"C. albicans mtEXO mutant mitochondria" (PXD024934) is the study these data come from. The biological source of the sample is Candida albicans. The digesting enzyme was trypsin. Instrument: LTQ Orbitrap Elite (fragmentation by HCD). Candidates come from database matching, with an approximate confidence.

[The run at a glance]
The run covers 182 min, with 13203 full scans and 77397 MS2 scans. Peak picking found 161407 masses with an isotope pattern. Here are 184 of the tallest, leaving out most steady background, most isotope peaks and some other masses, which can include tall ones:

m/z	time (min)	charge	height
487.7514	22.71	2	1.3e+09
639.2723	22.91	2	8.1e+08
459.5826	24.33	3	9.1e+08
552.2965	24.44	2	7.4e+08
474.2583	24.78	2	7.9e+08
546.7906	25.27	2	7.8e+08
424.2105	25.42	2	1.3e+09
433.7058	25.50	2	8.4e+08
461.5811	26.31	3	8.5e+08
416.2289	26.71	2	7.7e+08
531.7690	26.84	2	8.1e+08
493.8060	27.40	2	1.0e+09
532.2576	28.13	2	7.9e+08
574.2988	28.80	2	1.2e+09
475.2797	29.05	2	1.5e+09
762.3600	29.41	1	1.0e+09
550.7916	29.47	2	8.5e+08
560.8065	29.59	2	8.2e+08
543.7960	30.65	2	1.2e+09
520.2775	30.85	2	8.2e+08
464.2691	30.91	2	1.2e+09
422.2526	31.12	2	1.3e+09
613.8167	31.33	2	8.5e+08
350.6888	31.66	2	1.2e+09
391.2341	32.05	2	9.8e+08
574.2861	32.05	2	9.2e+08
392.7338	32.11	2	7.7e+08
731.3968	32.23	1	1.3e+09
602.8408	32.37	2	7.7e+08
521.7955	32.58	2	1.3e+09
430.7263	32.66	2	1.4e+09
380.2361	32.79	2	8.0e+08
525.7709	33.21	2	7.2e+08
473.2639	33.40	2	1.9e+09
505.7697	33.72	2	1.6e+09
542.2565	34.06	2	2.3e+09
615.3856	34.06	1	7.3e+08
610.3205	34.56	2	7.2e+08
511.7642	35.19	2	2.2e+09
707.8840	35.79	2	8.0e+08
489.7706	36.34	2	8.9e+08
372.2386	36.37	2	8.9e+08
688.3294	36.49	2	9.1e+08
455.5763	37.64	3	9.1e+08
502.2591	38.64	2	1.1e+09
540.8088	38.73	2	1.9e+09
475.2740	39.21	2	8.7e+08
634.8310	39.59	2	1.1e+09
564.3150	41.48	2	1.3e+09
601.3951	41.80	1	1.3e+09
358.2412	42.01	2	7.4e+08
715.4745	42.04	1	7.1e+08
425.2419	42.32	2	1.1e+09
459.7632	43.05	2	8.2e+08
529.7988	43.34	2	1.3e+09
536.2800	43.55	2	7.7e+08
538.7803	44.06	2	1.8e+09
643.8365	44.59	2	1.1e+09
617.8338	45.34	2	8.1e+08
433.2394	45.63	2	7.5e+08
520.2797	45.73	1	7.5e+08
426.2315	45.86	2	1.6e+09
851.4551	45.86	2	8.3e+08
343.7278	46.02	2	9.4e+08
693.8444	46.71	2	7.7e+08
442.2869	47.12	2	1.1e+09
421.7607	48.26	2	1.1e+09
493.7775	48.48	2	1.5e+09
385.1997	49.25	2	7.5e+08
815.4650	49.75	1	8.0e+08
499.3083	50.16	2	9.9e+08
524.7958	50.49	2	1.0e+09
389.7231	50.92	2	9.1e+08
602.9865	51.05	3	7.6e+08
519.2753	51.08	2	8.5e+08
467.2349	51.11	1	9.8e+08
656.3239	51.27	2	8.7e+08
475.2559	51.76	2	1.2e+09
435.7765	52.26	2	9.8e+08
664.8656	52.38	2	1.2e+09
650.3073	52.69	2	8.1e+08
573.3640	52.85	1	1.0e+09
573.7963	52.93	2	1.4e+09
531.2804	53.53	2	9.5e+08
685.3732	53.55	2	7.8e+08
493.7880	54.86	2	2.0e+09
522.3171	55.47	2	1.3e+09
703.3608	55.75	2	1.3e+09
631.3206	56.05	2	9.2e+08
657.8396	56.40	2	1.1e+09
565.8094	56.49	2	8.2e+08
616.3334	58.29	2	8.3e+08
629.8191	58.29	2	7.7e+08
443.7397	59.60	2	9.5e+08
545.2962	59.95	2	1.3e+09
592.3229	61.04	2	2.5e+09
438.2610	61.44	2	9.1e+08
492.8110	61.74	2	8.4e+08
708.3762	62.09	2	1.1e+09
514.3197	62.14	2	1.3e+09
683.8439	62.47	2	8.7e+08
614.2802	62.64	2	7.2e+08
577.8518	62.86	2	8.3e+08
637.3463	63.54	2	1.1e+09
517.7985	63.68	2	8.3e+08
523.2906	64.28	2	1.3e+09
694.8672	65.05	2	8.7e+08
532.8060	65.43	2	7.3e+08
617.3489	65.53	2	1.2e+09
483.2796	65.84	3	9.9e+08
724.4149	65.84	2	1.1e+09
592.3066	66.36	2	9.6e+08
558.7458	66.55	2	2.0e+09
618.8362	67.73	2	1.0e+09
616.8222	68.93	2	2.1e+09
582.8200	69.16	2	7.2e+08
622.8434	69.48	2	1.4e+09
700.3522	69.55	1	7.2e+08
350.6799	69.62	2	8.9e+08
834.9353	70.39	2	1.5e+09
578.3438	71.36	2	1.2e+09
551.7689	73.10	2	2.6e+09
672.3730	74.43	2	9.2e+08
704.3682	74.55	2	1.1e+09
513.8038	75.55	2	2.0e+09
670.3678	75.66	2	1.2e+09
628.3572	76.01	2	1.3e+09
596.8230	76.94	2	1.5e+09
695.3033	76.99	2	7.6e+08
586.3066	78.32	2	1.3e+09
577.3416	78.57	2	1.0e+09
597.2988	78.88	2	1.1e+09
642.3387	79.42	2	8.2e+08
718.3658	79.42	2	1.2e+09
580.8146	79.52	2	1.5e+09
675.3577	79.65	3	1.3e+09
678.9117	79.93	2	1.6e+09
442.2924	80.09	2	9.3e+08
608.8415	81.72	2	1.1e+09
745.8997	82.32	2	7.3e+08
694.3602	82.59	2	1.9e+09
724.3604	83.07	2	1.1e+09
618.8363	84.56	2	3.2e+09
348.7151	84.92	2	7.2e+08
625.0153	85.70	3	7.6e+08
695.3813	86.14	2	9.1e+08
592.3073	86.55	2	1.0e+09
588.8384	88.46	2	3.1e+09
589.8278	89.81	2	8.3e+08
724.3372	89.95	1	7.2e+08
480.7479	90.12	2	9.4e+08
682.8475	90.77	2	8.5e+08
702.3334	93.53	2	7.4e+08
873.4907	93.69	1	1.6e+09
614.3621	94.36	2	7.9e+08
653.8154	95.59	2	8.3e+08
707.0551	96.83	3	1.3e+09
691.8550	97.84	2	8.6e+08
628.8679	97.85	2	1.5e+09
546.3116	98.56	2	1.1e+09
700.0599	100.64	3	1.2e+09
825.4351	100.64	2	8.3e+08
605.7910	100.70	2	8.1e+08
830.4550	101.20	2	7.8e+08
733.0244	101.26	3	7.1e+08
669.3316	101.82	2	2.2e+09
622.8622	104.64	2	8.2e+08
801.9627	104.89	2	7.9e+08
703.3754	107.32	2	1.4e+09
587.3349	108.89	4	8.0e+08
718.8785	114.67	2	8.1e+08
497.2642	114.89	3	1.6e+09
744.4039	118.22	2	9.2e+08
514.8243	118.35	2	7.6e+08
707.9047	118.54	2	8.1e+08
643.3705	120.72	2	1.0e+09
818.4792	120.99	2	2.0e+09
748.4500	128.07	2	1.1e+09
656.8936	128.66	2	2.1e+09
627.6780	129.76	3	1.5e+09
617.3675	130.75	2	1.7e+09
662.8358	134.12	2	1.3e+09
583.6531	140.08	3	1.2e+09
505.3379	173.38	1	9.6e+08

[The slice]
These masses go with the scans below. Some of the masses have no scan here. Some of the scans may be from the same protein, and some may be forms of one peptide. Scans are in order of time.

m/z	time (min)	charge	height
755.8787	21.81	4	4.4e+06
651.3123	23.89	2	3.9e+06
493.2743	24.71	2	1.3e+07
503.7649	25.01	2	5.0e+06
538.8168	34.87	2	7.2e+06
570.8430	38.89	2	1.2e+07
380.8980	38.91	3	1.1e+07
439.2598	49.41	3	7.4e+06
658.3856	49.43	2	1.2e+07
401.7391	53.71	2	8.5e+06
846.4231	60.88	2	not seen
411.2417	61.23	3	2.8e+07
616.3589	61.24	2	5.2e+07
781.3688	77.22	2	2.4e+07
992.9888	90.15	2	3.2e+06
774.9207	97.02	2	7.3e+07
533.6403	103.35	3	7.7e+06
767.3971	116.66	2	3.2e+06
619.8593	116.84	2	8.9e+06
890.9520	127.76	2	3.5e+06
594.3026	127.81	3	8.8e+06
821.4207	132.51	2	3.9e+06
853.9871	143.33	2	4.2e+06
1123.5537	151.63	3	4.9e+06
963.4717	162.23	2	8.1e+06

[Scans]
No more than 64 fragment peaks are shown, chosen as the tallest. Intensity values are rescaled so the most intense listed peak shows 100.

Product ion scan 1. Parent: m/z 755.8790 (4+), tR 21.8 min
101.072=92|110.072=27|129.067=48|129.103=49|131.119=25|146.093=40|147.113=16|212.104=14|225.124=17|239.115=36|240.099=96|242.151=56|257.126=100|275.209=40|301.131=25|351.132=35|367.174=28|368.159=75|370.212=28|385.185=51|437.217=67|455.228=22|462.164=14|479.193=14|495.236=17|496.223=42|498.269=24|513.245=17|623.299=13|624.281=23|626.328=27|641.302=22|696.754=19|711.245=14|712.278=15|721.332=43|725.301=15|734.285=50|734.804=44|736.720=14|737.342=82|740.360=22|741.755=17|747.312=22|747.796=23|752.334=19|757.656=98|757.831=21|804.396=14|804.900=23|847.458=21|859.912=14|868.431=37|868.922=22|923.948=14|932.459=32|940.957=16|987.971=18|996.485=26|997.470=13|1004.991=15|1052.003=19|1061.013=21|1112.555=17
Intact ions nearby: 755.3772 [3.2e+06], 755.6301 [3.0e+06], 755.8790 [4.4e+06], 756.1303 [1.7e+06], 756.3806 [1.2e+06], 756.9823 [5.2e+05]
Best match: IQQQQQQQQQQQQQQHQLSEQDKK as its M+2 isotope 85%
Interpreted peaks: 101.072 [imm(Q)] | 242.151 [b2] | 385.185 [int. QQQ] | 129.103 [y1-H2O] | 275.209 [y2] | 868.431 [y14-NH3^2+] | 932.459 [y15-NH3^2+] | 370.212 [b3] | 110.072 [imm(H)] | 626.328 [b5] | 996.485 [y16-NH3^2+] | 498.269 [b4] | 804.900 [y13-NH3^2+ M+1] | 740.360 [y12-NH3^2+] | 847.458 [y7] | 225.124 [b2-NH3] | 513.245 [int. QQQQ] | 940.957 [y15^2+] | 147.113 [y1] | 1004.991 [y16^2+] | 804.396 [y13-NH3^2+]

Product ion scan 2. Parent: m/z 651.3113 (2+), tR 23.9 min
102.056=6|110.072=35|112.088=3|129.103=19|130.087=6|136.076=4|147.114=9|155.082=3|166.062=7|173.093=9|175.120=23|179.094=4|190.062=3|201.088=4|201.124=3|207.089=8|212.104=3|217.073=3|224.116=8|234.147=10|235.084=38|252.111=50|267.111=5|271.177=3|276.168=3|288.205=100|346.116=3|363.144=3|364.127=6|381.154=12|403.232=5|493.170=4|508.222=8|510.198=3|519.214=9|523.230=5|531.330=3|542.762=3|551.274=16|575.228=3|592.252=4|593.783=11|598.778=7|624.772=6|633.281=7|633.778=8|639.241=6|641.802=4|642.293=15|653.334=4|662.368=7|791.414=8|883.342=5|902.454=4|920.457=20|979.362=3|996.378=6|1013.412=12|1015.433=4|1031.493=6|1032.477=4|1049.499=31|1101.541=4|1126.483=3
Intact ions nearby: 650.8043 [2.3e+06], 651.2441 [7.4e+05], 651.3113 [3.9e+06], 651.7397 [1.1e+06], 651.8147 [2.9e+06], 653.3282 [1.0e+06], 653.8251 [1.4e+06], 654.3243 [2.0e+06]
Best match: NHEEEMKDLR as its M+1 isotope 90%
Interpreted peaks: 288.205 [y2] | 252.111 [b2] | 235.084 [b2-NH3] | 110.072 [imm(H)] | 1049.499 [y8] | 175.120 [y1] | 920.457 [y7] | 642.293 [parent-NH3^2+] | 381.154 [b3] | 1013.412 [b8] | 593.783 [y9^2+] | 224.116 [a2] | 791.414 [y6] | 662.368 [y5] | 102.056 [imm(E)] | 364.127 [b3-NH3] | 1031.493 [y8-H2O] | 996.378 [b8-NH3] | 639.241 [b5] | 267.111 [int. HE] | 403.232 [y3] | 1032.477 [y8-NH3] | 641.802 [parent-H2O^2+] | 493.170 [b4-NH3] | 510.198 [b4] | 363.144 [b3-H2O] | 531.330 [y4] | 271.177 [y2-NH3] | 1126.483 [b9] | 112.088 [imm(R-NH3)]

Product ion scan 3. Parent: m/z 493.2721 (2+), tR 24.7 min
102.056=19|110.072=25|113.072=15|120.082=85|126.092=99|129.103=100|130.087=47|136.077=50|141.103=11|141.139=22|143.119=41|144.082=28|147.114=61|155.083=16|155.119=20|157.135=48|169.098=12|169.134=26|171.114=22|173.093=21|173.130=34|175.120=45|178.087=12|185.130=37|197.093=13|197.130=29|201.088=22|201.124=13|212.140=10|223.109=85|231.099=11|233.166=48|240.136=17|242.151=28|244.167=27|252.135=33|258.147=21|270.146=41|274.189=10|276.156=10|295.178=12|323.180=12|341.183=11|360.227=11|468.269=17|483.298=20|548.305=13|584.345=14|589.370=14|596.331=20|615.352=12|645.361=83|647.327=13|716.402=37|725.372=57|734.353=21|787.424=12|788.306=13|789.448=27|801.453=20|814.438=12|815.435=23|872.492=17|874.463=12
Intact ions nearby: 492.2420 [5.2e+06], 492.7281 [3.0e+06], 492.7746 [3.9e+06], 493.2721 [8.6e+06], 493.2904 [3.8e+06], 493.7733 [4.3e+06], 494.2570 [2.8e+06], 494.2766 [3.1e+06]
Best match: VATETPAAPK as its M+1 isotope 60%
Interpreted peaks: 129.103 [y1-H2O] | 147.114 [y1] | 130.087 [y1-NH3] | 143.119 [a2] | 242.151 [y5^2+] | 244.167 [y2] | 815.435 [y8 M+1] | 171.114 [b2] | 483.298 [y5] | 102.056 [imm(E)] | 584.345 [y6] | 814.438 [y8]

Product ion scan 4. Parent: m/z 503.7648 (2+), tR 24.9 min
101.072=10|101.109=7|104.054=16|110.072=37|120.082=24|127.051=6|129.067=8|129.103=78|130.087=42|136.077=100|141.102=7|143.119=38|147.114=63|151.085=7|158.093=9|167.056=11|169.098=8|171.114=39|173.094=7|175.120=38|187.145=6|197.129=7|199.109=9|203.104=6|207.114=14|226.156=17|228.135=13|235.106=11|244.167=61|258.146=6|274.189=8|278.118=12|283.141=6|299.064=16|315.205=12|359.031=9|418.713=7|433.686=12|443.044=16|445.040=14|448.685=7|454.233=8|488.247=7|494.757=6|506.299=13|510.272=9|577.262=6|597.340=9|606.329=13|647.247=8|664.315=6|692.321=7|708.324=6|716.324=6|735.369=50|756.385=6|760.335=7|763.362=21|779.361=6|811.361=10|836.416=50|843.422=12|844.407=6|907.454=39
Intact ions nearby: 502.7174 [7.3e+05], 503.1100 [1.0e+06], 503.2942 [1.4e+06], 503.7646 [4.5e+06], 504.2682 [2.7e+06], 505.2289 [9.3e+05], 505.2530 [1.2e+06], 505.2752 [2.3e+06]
Best match: VATETPAAPK plus a sodium ion in place of a proton (+21.982 Da), site not determined 90%
Interpreted peaks: 129.103 [y1-H2O] | 147.114 [y1] | 244.167 [y2] | 836.416 [y8] | 735.369 [y7] | 130.087 [y1-NH3] | 907.454 [y9] | 171.114 [b2] | 143.119 [a2] | 763.362 [b8] | 226.156 [y2-H2O] | 315.205 [y3] | 454.233 [y9^2+] | 418.713 [y8^2+] | 692.321 [b7] | 101.109 [imm(K)] | 494.757 [parent-H2O^2+]

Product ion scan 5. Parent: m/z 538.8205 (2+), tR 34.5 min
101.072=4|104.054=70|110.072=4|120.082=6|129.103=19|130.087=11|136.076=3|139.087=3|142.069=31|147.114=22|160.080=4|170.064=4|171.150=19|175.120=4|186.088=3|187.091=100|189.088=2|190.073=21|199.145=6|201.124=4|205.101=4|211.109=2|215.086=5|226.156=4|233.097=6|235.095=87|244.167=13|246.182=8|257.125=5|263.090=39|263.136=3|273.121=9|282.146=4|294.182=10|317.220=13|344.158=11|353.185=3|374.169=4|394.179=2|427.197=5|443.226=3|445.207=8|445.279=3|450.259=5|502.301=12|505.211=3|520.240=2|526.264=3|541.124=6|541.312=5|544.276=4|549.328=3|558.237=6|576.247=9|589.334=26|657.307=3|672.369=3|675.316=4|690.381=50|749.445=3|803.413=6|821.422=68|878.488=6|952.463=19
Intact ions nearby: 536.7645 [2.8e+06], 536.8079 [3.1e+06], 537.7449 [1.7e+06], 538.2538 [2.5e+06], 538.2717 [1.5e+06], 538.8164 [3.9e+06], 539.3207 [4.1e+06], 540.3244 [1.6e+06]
Best match: VVETVVTTTK 90%
Interpreted peaks: 147.114 [y1] | 129.103 [y1-H2O] | 171.150 [a2] | 130.087 [y1-NH3] | 199.145 [b2] | 878.488 [y8] | 450.259 [y4] | 549.328 [y5] | 749.445 [y7]

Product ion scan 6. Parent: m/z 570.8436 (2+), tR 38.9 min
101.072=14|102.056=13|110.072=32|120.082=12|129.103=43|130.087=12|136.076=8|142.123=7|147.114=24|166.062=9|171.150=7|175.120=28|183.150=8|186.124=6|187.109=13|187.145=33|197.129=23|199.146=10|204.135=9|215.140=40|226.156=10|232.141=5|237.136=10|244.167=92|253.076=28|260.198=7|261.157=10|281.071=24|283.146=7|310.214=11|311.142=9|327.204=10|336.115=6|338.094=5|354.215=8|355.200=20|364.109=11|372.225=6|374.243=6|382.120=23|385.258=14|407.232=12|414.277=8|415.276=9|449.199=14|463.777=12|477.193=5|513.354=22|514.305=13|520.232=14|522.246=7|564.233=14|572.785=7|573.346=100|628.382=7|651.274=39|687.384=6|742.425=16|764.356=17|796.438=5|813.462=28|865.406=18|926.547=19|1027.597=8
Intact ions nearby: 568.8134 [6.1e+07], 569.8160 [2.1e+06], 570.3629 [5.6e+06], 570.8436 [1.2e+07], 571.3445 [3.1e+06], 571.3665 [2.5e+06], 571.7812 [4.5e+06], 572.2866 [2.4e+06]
Best match: ITLANDKPLR 99%
Interpreted peaks: 215.140 [b2] | 187.145 [a2] | 175.120 [y1] | 813.462 [y7] | 197.129 [b2-H2O] | 513.354 [y4] | 926.547 [y8] | 742.425 [y6] | 385.258 [y3] | 514.305 [y9^2+] | 463.777 [y8^2+] | 407.232 [y7^2+] | 310.214 [b3-H2O] | 1027.597 [y9] | 628.382 [y5] | 796.438 [y7-NH3]

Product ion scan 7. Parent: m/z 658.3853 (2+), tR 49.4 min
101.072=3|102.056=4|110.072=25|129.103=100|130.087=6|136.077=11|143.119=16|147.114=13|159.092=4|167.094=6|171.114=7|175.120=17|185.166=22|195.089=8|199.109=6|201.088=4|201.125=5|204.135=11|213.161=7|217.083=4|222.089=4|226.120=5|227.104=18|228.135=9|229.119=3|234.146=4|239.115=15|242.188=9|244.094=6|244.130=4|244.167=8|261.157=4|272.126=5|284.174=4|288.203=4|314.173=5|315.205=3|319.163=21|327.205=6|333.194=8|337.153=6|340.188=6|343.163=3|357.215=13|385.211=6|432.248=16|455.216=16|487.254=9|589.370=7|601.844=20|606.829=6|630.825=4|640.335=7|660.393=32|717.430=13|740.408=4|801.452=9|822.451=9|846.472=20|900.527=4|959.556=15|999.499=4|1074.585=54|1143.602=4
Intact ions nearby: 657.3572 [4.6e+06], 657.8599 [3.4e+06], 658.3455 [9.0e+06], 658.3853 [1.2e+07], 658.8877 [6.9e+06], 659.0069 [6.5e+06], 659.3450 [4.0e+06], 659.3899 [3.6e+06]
Best match: IKDIEQSTIIR 99%
Interpreted peaks: 1074.585 [y9] | 846.472 [y7] | 601.844 [y10^2+] | 175.120 [y1] | 959.556 [y8] | 717.430 [y6] | 357.215 [b3] | 242.188 [b2] | 589.370 [y5] | 340.188 [b3-NH3] | 102.056 [imm(E)] | 288.203 [y2] | 101.072 [imm(Q)]
Further peaks fit a co-eluting peptide: AVGGEVGASSALAPK (2+, m/z 657.36): 147.114 [y1] | 171.114 [b2] | 228.135 [b3] | 244.167 [y2] | 315.205 [y3] | 801.452 [y9] | 1143.602 [y13]

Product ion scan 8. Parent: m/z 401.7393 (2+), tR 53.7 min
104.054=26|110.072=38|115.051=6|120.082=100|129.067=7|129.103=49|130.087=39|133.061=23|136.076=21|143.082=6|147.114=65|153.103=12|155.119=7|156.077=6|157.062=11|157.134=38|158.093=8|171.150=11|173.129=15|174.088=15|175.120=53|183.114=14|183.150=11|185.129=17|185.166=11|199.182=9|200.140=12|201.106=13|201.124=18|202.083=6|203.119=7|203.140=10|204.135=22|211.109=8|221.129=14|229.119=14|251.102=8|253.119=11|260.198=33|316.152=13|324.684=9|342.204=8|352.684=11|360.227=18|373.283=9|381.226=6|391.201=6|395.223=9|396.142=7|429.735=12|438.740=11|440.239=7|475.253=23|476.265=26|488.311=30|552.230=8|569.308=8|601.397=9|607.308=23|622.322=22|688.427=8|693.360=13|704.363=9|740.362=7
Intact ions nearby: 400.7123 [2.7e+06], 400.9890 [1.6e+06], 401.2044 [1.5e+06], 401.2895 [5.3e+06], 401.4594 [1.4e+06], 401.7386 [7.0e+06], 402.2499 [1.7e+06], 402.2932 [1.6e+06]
Best match: NSIDLLK 65%; or NSLDIIK 35%
Interpreted peaks (first sequence): 147.114 [y1] | 129.103 [y1-H2O] | 130.087 [y1-NH3] | 260.198 [y2] | 488.311 [y4] | 174.088 [a2] | 601.397 [y5] | 373.283 [y3] | 688.427 [y6] | 202.083 [b2]

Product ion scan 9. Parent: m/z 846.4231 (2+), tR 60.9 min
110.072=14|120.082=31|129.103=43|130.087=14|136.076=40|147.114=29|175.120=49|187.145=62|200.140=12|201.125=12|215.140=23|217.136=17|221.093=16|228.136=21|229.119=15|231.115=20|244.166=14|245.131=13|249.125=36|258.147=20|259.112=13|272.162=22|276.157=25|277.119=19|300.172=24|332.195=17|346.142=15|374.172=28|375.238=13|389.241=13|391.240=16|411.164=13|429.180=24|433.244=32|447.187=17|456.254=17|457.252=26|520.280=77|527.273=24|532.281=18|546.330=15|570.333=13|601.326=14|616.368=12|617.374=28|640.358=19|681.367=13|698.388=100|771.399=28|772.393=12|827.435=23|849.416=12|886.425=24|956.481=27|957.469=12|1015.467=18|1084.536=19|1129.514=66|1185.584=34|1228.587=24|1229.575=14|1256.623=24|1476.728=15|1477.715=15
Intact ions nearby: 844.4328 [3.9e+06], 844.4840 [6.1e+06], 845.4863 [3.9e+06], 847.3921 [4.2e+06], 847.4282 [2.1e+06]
Best match: TIGYATQEEPPESIR as its M+1 isotope 99%
Interpreted peaks: 698.388 [y6] | 187.145 [a2] | 175.120 [y1] | 136.076 [imm(Y)] | 1185.584 [y10] | 956.481 [y8] | 1256.623 [y11] | 215.140 [b2] | 827.435 [y7] | 272.162 [b3] | 1084.536 [y9] | 244.166 [a3] | 681.367 [y6-NH3] | 375.238 [y3]

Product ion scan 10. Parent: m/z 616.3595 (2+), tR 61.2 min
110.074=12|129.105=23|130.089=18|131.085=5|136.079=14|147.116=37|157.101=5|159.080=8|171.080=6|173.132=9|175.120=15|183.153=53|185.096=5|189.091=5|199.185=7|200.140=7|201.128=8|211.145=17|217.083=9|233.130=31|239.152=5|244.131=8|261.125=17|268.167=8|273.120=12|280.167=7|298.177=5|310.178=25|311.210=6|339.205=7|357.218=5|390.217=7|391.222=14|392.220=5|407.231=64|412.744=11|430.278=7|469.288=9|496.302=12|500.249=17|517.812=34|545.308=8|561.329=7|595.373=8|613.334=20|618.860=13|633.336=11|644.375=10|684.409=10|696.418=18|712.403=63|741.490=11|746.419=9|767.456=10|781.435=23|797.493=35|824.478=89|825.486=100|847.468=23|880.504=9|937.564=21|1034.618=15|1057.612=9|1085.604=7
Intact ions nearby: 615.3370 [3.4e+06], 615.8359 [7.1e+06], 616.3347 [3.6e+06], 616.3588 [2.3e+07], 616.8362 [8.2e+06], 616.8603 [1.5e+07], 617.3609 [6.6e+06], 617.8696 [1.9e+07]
Best match: VREDLVIPYK 99%
Interpreted peaks: 825.486 [b7] | 407.231 [y3] | 712.403 [b6] | 147.116 [y1] | 797.493 [a7] | 310.178 [y2] | 613.334 [b5] | 130.089 [y1-NH3] | 500.249 [b4] | 684.409 [a6] | 1057.612 [a9] | 1085.604 [b9] | 239.152 [b2-NH3]

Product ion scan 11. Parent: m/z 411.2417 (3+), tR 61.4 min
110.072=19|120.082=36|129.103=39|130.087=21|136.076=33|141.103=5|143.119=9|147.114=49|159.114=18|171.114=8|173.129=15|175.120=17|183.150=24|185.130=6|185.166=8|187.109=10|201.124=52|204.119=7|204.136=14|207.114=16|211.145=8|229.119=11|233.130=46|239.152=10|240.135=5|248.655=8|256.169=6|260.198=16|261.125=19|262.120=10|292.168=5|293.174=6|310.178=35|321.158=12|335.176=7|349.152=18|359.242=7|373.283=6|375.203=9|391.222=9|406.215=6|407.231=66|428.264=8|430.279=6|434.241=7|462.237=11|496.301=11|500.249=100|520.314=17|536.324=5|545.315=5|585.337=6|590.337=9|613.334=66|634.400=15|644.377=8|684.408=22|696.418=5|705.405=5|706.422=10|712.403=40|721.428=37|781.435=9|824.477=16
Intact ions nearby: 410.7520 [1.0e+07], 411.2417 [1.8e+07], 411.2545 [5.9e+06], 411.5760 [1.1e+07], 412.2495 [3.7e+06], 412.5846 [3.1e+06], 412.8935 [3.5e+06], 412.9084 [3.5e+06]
Same neutral mass as scan 10, at another charge and at about the same time. Shared peaks include scan 10's b4, b5, b6, y1, y2 and y3.
Best match: VREDLVIPYK 99%
Interpreted peaks: 500.249 [b4] | 613.334 [b5] | 407.231 [y3] | 147.114 [y1] | 712.403 [b6] | 129.103 [y1-H2O] | 120.082 [b2-NH3^2+] | 310.178 [y2] | 136.076 [imm(Y)] | 684.408 [a6] | 130.087 [y1-NH3] | 520.314 [y4] | 239.152 [b2-NH3] | 204.119 [y3^2+] | 585.337 [a5] | 292.168 [y2-H2O]

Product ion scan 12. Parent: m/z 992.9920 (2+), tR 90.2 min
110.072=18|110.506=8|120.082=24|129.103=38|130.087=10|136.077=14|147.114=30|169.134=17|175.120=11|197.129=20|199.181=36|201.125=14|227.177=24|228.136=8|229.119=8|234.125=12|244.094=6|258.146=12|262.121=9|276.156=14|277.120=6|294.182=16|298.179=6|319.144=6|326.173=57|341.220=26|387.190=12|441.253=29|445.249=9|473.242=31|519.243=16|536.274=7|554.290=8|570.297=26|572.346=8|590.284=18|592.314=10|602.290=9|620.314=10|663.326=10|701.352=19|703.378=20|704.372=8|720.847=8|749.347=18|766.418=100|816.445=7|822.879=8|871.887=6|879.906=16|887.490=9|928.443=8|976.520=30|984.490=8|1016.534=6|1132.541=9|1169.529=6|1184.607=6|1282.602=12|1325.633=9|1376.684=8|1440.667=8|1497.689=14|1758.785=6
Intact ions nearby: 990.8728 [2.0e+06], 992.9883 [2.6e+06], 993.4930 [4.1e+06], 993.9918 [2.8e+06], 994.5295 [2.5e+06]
Best match: LINFGN[Deamidated]GHDEAILANEEK 98%
Interpreted peaks: 129.103 [y1-H2O] | 199.181 [a2] | 147.114 [y1] | 341.220 [b3] | 227.177 [b2] | 120.082 [imm(F)] | 749.347 [y14^2+] | 110.072 [imm(H)] | 590.284 [y5] | 879.906 [y16^2+] | 519.243 [y4] | 1497.689 [y14] | 276.156 [y2] | 1282.602 [b12] | 258.146 [y2-H2O] | 387.190 [y3-H2O] | 663.326 [y12^2+] | 130.087 [y1-NH3] | 887.490 [y8] | 1325.633 [y12] | 822.879 [y15^2+] | 720.847 [y13^2+] | 1440.667 [y13] | 984.490 [parent-NH3^2+] | 816.445 [y7] | 1169.529 [b11] | 319.144 [int. NFG] | 1016.534 [y9] | 1758.785 [y16]

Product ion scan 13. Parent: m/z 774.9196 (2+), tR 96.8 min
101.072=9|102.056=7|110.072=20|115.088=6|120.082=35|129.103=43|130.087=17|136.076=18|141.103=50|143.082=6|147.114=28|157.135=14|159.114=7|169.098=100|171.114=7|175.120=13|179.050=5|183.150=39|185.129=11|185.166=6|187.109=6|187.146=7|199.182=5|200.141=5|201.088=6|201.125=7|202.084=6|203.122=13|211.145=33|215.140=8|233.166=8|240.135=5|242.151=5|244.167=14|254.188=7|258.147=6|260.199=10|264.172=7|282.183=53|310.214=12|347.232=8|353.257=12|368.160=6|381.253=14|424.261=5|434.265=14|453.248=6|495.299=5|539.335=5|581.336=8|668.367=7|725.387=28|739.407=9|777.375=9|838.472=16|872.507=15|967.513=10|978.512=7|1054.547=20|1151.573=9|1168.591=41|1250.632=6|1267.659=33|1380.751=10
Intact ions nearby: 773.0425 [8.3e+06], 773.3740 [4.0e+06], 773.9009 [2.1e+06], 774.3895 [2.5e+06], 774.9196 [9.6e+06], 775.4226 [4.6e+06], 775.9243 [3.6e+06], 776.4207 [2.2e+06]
Best match: APIVNSEIGSFSSLK 99%
Interpreted peaks: 169.098 [b2] | 282.183 [b3] | 141.103 [a2] | 129.103 [y1-H2O] | 1168.591 [y11] | 183.150 [int. PI-CO] | 120.082 [imm(F)] | 211.145 [int. PI] | 1267.659 [y12] | 725.387 [y7] | 147.114 [y1] | 1054.547 [y10] | 130.087 [y1-NH3] | 838.472 [y8] | 381.253 [b4] | 434.265 [y4] | 353.257 [a4] | 310.214 [int. PIV] | 967.513 [y9] | 260.199 [y2] | 1380.751 [y13] | 739.407 [y14^2+] | 1151.573 [y11-NH3] | 347.232 [y3] | 581.336 [y5] | 668.367 [y6] | 264.172 [b3-H2O] | 254.188 [a3] | 201.125 [int. SL] | 102.056 [imm(E)] | 171.114 [int. IG] | 202.084 [int. NS] | 258.147 [int. IGS] | 1250.632 [y12-NH3] | 240.135 [int. IGS-H2O] | 495.299 [b5] | 424.261 [int. PIVN]

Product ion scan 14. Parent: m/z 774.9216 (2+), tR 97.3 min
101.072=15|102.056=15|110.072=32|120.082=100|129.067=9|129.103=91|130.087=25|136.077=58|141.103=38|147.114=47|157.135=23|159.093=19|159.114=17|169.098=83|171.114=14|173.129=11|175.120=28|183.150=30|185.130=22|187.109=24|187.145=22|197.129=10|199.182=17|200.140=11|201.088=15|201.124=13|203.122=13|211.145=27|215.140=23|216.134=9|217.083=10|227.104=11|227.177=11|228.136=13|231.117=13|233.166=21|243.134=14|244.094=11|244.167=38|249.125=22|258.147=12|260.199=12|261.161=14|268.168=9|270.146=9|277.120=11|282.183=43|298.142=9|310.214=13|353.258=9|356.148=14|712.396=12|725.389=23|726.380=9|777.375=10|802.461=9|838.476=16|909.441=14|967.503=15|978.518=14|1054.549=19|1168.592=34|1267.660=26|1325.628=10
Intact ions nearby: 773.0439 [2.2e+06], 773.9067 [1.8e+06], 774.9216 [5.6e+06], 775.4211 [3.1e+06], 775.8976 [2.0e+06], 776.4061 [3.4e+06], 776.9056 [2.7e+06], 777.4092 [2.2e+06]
Same precursor as scan 13. The peaks in common include scan 13's b3, y1, y2, y7, y8, y10, y11 and y12.
Best match: APIVNSEIGSFSSLK 99%
Interpreted peaks: 120.082 [imm(F)] | 129.103 [y1-H2O] | 169.098 [b2] | 147.114 [y1] | 282.183 [b3] | 141.103 [a2] | 1168.592 [y11] | 1267.660 [y12] | 130.087 [y1-NH3] | 725.389 [y7] | 1054.549 [y10] | 838.476 [y8] | 102.056 [imm(E)] | 310.214 [int. PIV] | 260.199 [y2] | 258.147 [int. IGS]

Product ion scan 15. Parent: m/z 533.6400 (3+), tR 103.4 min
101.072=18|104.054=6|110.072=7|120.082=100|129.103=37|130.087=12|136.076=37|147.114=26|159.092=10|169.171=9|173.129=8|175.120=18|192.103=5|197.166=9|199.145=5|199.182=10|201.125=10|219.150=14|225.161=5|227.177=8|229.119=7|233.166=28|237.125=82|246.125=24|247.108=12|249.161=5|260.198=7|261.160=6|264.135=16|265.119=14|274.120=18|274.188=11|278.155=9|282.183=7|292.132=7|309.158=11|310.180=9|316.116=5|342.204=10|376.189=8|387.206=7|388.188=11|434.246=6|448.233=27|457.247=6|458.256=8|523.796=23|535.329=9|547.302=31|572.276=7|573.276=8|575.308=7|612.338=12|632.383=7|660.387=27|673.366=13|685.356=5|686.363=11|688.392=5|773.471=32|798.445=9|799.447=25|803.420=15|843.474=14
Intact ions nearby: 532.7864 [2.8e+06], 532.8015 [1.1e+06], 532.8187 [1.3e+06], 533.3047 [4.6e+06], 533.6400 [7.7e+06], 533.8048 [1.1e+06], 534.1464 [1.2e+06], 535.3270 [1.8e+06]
Best match: VFKPPNPWVVGVMK as its M+1 isotope 90%
Interpreted peaks: 120.082 [imm(F)] | 129.103 [y1-H2O] | 147.114 [y1] | 219.150 [a2] | 612.338 [y11^2+] | 130.087 [y1-NH3] | 309.158 [int. PPN] | 159.092 [imm(W)] | 342.204 [b6^2+] | 278.155 [y2] | 632.383 [y6] | 387.206 [int. VGVM] | 434.246 [y4] | 104.054 [imm(M)]

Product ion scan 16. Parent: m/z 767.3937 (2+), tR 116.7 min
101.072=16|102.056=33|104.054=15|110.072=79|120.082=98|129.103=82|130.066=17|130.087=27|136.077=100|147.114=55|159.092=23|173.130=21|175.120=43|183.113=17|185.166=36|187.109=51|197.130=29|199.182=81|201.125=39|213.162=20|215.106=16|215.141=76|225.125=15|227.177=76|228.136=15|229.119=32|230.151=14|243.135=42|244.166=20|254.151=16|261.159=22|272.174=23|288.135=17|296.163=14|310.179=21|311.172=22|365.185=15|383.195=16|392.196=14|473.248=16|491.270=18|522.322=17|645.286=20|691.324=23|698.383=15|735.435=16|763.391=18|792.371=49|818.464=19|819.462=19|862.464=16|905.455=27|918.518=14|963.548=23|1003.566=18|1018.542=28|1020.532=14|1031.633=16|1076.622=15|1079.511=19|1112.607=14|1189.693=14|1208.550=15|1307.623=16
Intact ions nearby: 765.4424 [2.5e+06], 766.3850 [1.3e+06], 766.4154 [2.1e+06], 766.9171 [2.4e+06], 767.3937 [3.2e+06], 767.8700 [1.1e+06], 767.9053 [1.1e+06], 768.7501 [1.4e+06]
Best match: ILVESSLFGYDYK 90%
Interpreted peaks: 136.077 [imm(Y)] | 120.082 [imm(F)] | 129.103 [y1-H2O] | 199.182 [a2] | 227.177 [b2] | 147.114 [y1] | 792.371 [y6] | 102.056 [imm(E)] | 130.087 [y1-NH3] | 905.455 [y7] | 310.179 [y2] | 645.286 [y5] | 1079.511 [y9] | 1307.623 [y11] | 1208.550 [y10]

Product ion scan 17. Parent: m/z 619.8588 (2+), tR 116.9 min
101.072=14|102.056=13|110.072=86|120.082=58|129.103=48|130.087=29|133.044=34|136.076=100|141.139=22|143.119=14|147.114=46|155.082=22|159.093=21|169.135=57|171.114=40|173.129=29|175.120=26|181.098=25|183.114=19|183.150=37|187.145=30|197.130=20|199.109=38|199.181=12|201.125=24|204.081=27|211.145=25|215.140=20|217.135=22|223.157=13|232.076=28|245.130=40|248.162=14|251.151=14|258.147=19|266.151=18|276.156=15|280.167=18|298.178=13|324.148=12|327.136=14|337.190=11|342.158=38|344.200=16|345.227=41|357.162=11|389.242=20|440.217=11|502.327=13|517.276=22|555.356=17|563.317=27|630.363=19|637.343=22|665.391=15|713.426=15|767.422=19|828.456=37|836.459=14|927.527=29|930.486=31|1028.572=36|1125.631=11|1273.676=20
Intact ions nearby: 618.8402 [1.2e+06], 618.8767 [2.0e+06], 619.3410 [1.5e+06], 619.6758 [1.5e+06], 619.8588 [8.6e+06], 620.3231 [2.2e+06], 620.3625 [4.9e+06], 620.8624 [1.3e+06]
Best match: IPTVYYLLEK 99%
Interpreted peaks: 136.076 [imm(Y)] | 129.103 [y1-H2O] | 147.114 [y1] | 183.150 [a2] | 828.456 [y6] | 1028.572 [y8] | 927.527 [y7] | 130.087 [y1-NH3] | 563.317 [y9^2+] | 211.145 [b2] | 389.242 [y3] | 258.147 [y2-H2O] | 280.167 [int. PTV-H2O] | 665.391 [y5] | 276.156 [y2] | 298.178 [int. PTV] | 502.327 [y4] | 102.056 [imm(E)] | 1125.631 [y9]

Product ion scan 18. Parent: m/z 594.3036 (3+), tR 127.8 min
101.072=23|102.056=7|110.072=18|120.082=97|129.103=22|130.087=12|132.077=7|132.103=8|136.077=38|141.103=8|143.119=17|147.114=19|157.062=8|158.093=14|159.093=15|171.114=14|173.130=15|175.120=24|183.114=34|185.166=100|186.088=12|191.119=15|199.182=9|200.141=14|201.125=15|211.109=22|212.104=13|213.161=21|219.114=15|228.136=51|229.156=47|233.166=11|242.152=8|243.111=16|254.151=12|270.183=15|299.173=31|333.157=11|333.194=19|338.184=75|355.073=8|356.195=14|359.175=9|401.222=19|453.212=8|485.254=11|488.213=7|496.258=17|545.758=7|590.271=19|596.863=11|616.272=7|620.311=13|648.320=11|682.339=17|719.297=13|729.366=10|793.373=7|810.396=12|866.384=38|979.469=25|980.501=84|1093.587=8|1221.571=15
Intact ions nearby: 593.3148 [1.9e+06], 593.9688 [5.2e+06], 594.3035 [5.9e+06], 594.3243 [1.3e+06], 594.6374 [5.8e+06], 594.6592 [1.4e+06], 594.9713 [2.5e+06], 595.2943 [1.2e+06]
Best match: LNAFLNQLFEHDYR as its M+1 isotope 99%
Interpreted peaks: 120.082 [imm(F)] | 338.184 [y2] | 228.136 [b2] | 136.077 [imm(Y)] | 866.384 [y6] | 299.173 [b3] | 979.469 [y7] | 175.120 [y1] | 101.072 [imm(Q)] | 211.109 [b2-NH3] | 590.271 [y4] | 110.072 [imm(H)] | 1221.571 [y9] | 356.195 [int. LNQ] | 200.141 [a2] | 158.093 [y1-NH3] | 333.157 [int. NAF] | 453.212 [y3] | 102.056 [imm(E)] | 545.758 [y8-NH3^2+]

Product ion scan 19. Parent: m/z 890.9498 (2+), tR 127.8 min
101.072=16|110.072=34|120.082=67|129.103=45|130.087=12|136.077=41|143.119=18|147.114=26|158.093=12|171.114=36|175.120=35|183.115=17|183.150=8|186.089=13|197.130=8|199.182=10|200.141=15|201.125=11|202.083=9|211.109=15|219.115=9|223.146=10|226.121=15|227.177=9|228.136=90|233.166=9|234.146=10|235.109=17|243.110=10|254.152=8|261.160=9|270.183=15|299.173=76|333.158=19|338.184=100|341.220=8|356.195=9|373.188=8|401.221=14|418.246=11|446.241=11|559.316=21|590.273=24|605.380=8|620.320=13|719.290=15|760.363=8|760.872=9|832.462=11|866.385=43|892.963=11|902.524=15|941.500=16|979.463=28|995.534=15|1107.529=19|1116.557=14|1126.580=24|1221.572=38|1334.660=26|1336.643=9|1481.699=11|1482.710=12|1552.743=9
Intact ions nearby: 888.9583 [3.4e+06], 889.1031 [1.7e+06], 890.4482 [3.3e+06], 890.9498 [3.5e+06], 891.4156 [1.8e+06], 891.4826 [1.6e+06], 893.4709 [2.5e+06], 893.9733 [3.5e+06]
Best match: LNAFLNQLFEHDYR as its M+1 isotope 99%
Interpreted peaks: 338.184 [y2] | 228.136 [b2] | 299.173 [b3] | 120.082 [imm(F)] | 866.385 [y6] | 136.077 [imm(Y)] | 1221.572 [y9] | 175.120 [y1] | 110.072 [imm(H)] | 979.463 [y7] | 1334.660 [y10] | 590.273 [y4] | 333.158 [int. NAF] | 1107.529 [y8] | 101.072 [imm(Q)] | 211.109 [b2-NH3] | 200.141 [a2] | 186.089 [int. NA] | 158.093 [y1-NH3] | 418.246 [a4] | 446.241 [b4] | 243.110 [int. NQ] | 356.195 [int. LNQ] | 233.166 [int. FL-CO] | 219.115 [int. AF] | 261.160 [int. FL]

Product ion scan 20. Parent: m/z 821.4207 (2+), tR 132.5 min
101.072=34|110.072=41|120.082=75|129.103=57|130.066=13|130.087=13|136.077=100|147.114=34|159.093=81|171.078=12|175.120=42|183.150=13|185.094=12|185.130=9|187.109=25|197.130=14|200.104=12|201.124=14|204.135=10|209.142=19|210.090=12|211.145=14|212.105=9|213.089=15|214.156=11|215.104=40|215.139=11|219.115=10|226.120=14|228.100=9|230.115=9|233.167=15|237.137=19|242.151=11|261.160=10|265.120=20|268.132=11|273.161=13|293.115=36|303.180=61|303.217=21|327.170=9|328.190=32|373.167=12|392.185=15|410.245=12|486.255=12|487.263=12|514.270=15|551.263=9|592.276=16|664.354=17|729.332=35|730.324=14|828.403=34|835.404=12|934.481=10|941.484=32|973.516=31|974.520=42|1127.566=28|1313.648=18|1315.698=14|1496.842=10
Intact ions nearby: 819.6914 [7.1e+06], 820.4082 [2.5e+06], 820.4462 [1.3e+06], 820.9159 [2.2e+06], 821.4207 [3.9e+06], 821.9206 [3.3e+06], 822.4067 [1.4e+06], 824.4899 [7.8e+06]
Best match: DVIWWLVHSSDQR as its M+1 isotope 99%
Interpreted peaks: 159.093 [imm(W)] | 303.180 [y2] | 175.120 [y1] | 110.072 [imm(H)] | 215.104 [b2] | 729.332 [y6] | 101.072 [imm(Q)] | 828.403 [y7] | 941.484 [y8] | 328.190 [b3] | 1127.566 [y9] | 187.109 [a2] | 1313.648 [y10] | 592.276 [y5] | 514.270 [b4] | 486.255 [int. IWW]

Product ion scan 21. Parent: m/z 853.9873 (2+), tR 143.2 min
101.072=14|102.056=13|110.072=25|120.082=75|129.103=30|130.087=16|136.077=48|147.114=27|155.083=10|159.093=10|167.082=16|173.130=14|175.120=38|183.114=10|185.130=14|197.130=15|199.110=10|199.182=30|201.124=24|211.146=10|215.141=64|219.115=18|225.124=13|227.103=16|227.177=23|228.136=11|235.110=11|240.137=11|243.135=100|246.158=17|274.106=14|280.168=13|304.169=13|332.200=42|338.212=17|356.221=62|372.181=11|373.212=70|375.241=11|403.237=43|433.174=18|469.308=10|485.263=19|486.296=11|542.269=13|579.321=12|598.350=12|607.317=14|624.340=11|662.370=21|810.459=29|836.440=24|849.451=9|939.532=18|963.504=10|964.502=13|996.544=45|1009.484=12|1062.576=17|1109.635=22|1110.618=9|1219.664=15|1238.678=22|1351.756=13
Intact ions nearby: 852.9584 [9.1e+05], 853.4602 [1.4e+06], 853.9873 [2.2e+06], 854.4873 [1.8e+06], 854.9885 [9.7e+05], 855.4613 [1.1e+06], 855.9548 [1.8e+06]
Best match: ELLIEIGPENLLPEK 99%
Interpreted peaks: 243.135 [b2] | 373.212 [y3] | 215.141 [a2] | 356.221 [b3] | 996.544 [y9] | 129.103 [y1-H2O] | 147.114 [y1] | 1109.635 [y10] | 1238.678 [y11] | 939.532 [y8] | 338.212 [b3-H2O] | 130.087 [y1-NH3] | 225.124 [b2-H2O] | 102.056 [a1] | 1351.756 [y12] | 598.350 [b5] | 486.296 [y4] | 469.308 [b4]

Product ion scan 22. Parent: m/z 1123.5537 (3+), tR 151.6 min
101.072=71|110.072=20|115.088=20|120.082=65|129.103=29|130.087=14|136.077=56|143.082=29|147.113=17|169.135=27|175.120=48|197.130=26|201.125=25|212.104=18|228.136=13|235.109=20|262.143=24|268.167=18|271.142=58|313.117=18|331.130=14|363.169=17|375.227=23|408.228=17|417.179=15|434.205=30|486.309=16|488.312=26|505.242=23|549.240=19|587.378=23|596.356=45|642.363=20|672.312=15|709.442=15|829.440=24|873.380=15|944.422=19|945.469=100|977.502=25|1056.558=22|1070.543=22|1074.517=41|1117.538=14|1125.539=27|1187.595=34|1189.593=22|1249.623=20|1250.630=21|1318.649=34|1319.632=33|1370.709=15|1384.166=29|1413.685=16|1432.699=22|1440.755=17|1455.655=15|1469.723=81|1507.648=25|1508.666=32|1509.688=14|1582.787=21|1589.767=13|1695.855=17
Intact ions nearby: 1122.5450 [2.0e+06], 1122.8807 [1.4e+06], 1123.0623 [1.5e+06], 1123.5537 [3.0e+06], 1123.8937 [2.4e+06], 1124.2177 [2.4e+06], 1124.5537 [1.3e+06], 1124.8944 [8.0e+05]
Best match: AAQYAVNC[Carbamidomethyl]LFTQTHENPMSNEIYVVILDK 90%
Interpreted peaks: 101.072 [imm(Q)] | 120.082 [imm(F)] | 271.142 [b3] | 136.077 [imm(Y)] | 434.205 [b4] | 143.082 [b2] | 129.103 [y1-H2O] | 488.312 [y4] | 262.143 [y2] | 587.378 [y5] | 505.242 [b5] | 375.227 [y3] | 1432.699 [y24^2+] | 1189.593 [y20^2+] | 115.088 [a2] | 110.072 [imm(H)] | 147.113 [y1] | 363.169 [int. AQY] | 417.179 [b4-NH3] | 130.087 [y1-NH3]

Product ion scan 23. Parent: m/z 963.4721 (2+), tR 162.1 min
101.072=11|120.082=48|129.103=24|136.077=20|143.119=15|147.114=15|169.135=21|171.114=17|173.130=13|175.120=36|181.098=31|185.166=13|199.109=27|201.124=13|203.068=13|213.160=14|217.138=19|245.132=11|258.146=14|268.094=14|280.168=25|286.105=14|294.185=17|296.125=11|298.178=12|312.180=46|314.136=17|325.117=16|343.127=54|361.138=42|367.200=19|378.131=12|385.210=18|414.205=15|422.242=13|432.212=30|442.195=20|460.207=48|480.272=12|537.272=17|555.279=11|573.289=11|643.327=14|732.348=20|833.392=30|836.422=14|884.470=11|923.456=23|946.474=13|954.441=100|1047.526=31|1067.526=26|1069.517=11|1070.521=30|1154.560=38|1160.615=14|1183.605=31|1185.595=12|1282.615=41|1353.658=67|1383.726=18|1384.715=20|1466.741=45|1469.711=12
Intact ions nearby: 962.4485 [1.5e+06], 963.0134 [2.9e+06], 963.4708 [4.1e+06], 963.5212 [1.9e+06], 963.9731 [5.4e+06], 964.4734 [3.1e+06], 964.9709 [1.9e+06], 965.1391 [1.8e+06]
Best match: DSTGVIAQSLPMAAMFMR 99%
Interpreted peaks: 954.441 [y8] | 1353.658 [y12] | 343.127 [b4-H2O] | 460.207 [b5] | 120.082 [imm(F)] | 1466.741 [y13] | 361.138 [b4] | 1282.615 [y11] | 1154.560 [y10] | 175.120 [y1] | 432.212 [a5] | 1067.526 [y9] | 280.168 [int. SLP-H2O] | 442.195 [b5-H2O] | 213.160 [int. VI] | 258.146 [int. TGV] | 286.105 [b3-H2O] | 173.130 [int. SL-CO] | 201.124 [int. SL] | 185.166 [int. VI-CO] | 203.068 [b2] | 298.178 [int. SLP] | 101.072 [imm(Q)] | 573.289 [b6] | 555.279 [b6-H2O]
Further peaks fit a co-eluting peptide: IMPTVSILFSGEIDQFK (2+, m/z 963.01): 147.114 [y1] | 245.132 [b2] | 294.185 [y2] | 422.242 [y3] | 537.272 [y4] | 836.422 [y7] | 923.456 [y8] | 1070.521 [y9] | 1183.605 [y10] | 1383.726 [y12]

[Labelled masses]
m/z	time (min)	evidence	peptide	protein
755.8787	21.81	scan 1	IQQQQQQQQQQQQQQHQLSEQDKK as its M+2 isotope	CDC39
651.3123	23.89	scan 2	NHEEEMKDLR as its M+1 isotope	KRT10 of Homo sapiens (or a close relative), a contaminant
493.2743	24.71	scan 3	VATETPAAPK as its M+1 isotope (uncertain)	Uncharacterized protein (A0A1D8PPK2), if the peptide is right
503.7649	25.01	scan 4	VATETPAAPK plus a sodium ion in place of a proton (+21.982 Da), site not determined	Uncharacterized protein (A0A1D8PPK2)
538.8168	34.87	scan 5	VVETVVTTTK	CDC39
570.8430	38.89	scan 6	ITLANDKPLR	CDC39
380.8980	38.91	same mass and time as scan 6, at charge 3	ITLANDKPLR	CDC39
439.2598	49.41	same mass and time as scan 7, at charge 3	IKDIEQSTIIR	CDC39
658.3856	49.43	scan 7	IKDIEQSTIIR	CDC39
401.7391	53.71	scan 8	NSIDLLK (I or L uncertain)	a variant or close relative of CDC39
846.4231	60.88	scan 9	TIGYATQEEPPESIR as its M+1 isotope	CDC39
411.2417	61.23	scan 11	VREDLVIPYK	Uncharacterized protein (A0A1D8PPK2)
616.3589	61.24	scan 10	VREDLVIPYK	Uncharacterized protein (A0A1D8PPK2)
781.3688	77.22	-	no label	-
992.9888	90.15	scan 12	LINFGN[Deamidated]GHDEAILANEEK	CDC39
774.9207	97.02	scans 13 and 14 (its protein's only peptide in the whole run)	APIVNSEIGSFSSLK	SDH8 (rests on one peptide)
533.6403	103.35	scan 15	VFKPPNPWVVGVMK as its M+1 isotope	CDC39
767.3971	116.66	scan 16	ILVESSLFGYDYK	CDC39
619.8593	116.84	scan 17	IPTVYYLLEK	CDC39
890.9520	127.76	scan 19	LNAFLNQLFEHDYR as its M+1 isotope	CDC39
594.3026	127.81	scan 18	LNAFLNQLFEHDYR as its M+1 isotope	CDC39
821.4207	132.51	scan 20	DVIWWLVHSSDQR as its M+1 isotope	CDC39
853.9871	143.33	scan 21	ELLIEIGPENLLPEK	CDC39
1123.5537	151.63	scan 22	AAQYAVNC[Carbamidomethyl]LFTQTHENPMSNEIYVVILDK	CDC39
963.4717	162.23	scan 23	DSTGVIAQSLPMAAMFMR	Uncharacterized protein (A0A1D8PPK2)

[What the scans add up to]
- Scans 1, 5, 6, 7, 8, 9, 12, 15, 16, 17, 18, 19, 20, 21 and 22: 14 peptides of General negative regulator of transcription subunit 1 (CDC39, A0A1D8PQD2) or of its close relatives.
- Scans 4, 10, 11 and 23: 3 peptides of Uncharacterized protein (CAALFM_C601210WA, A0A1D8PPK2). These scans cover residues 5-14, 23-40 and 106-115 of its 115 residues. Scan 3 may belong here too.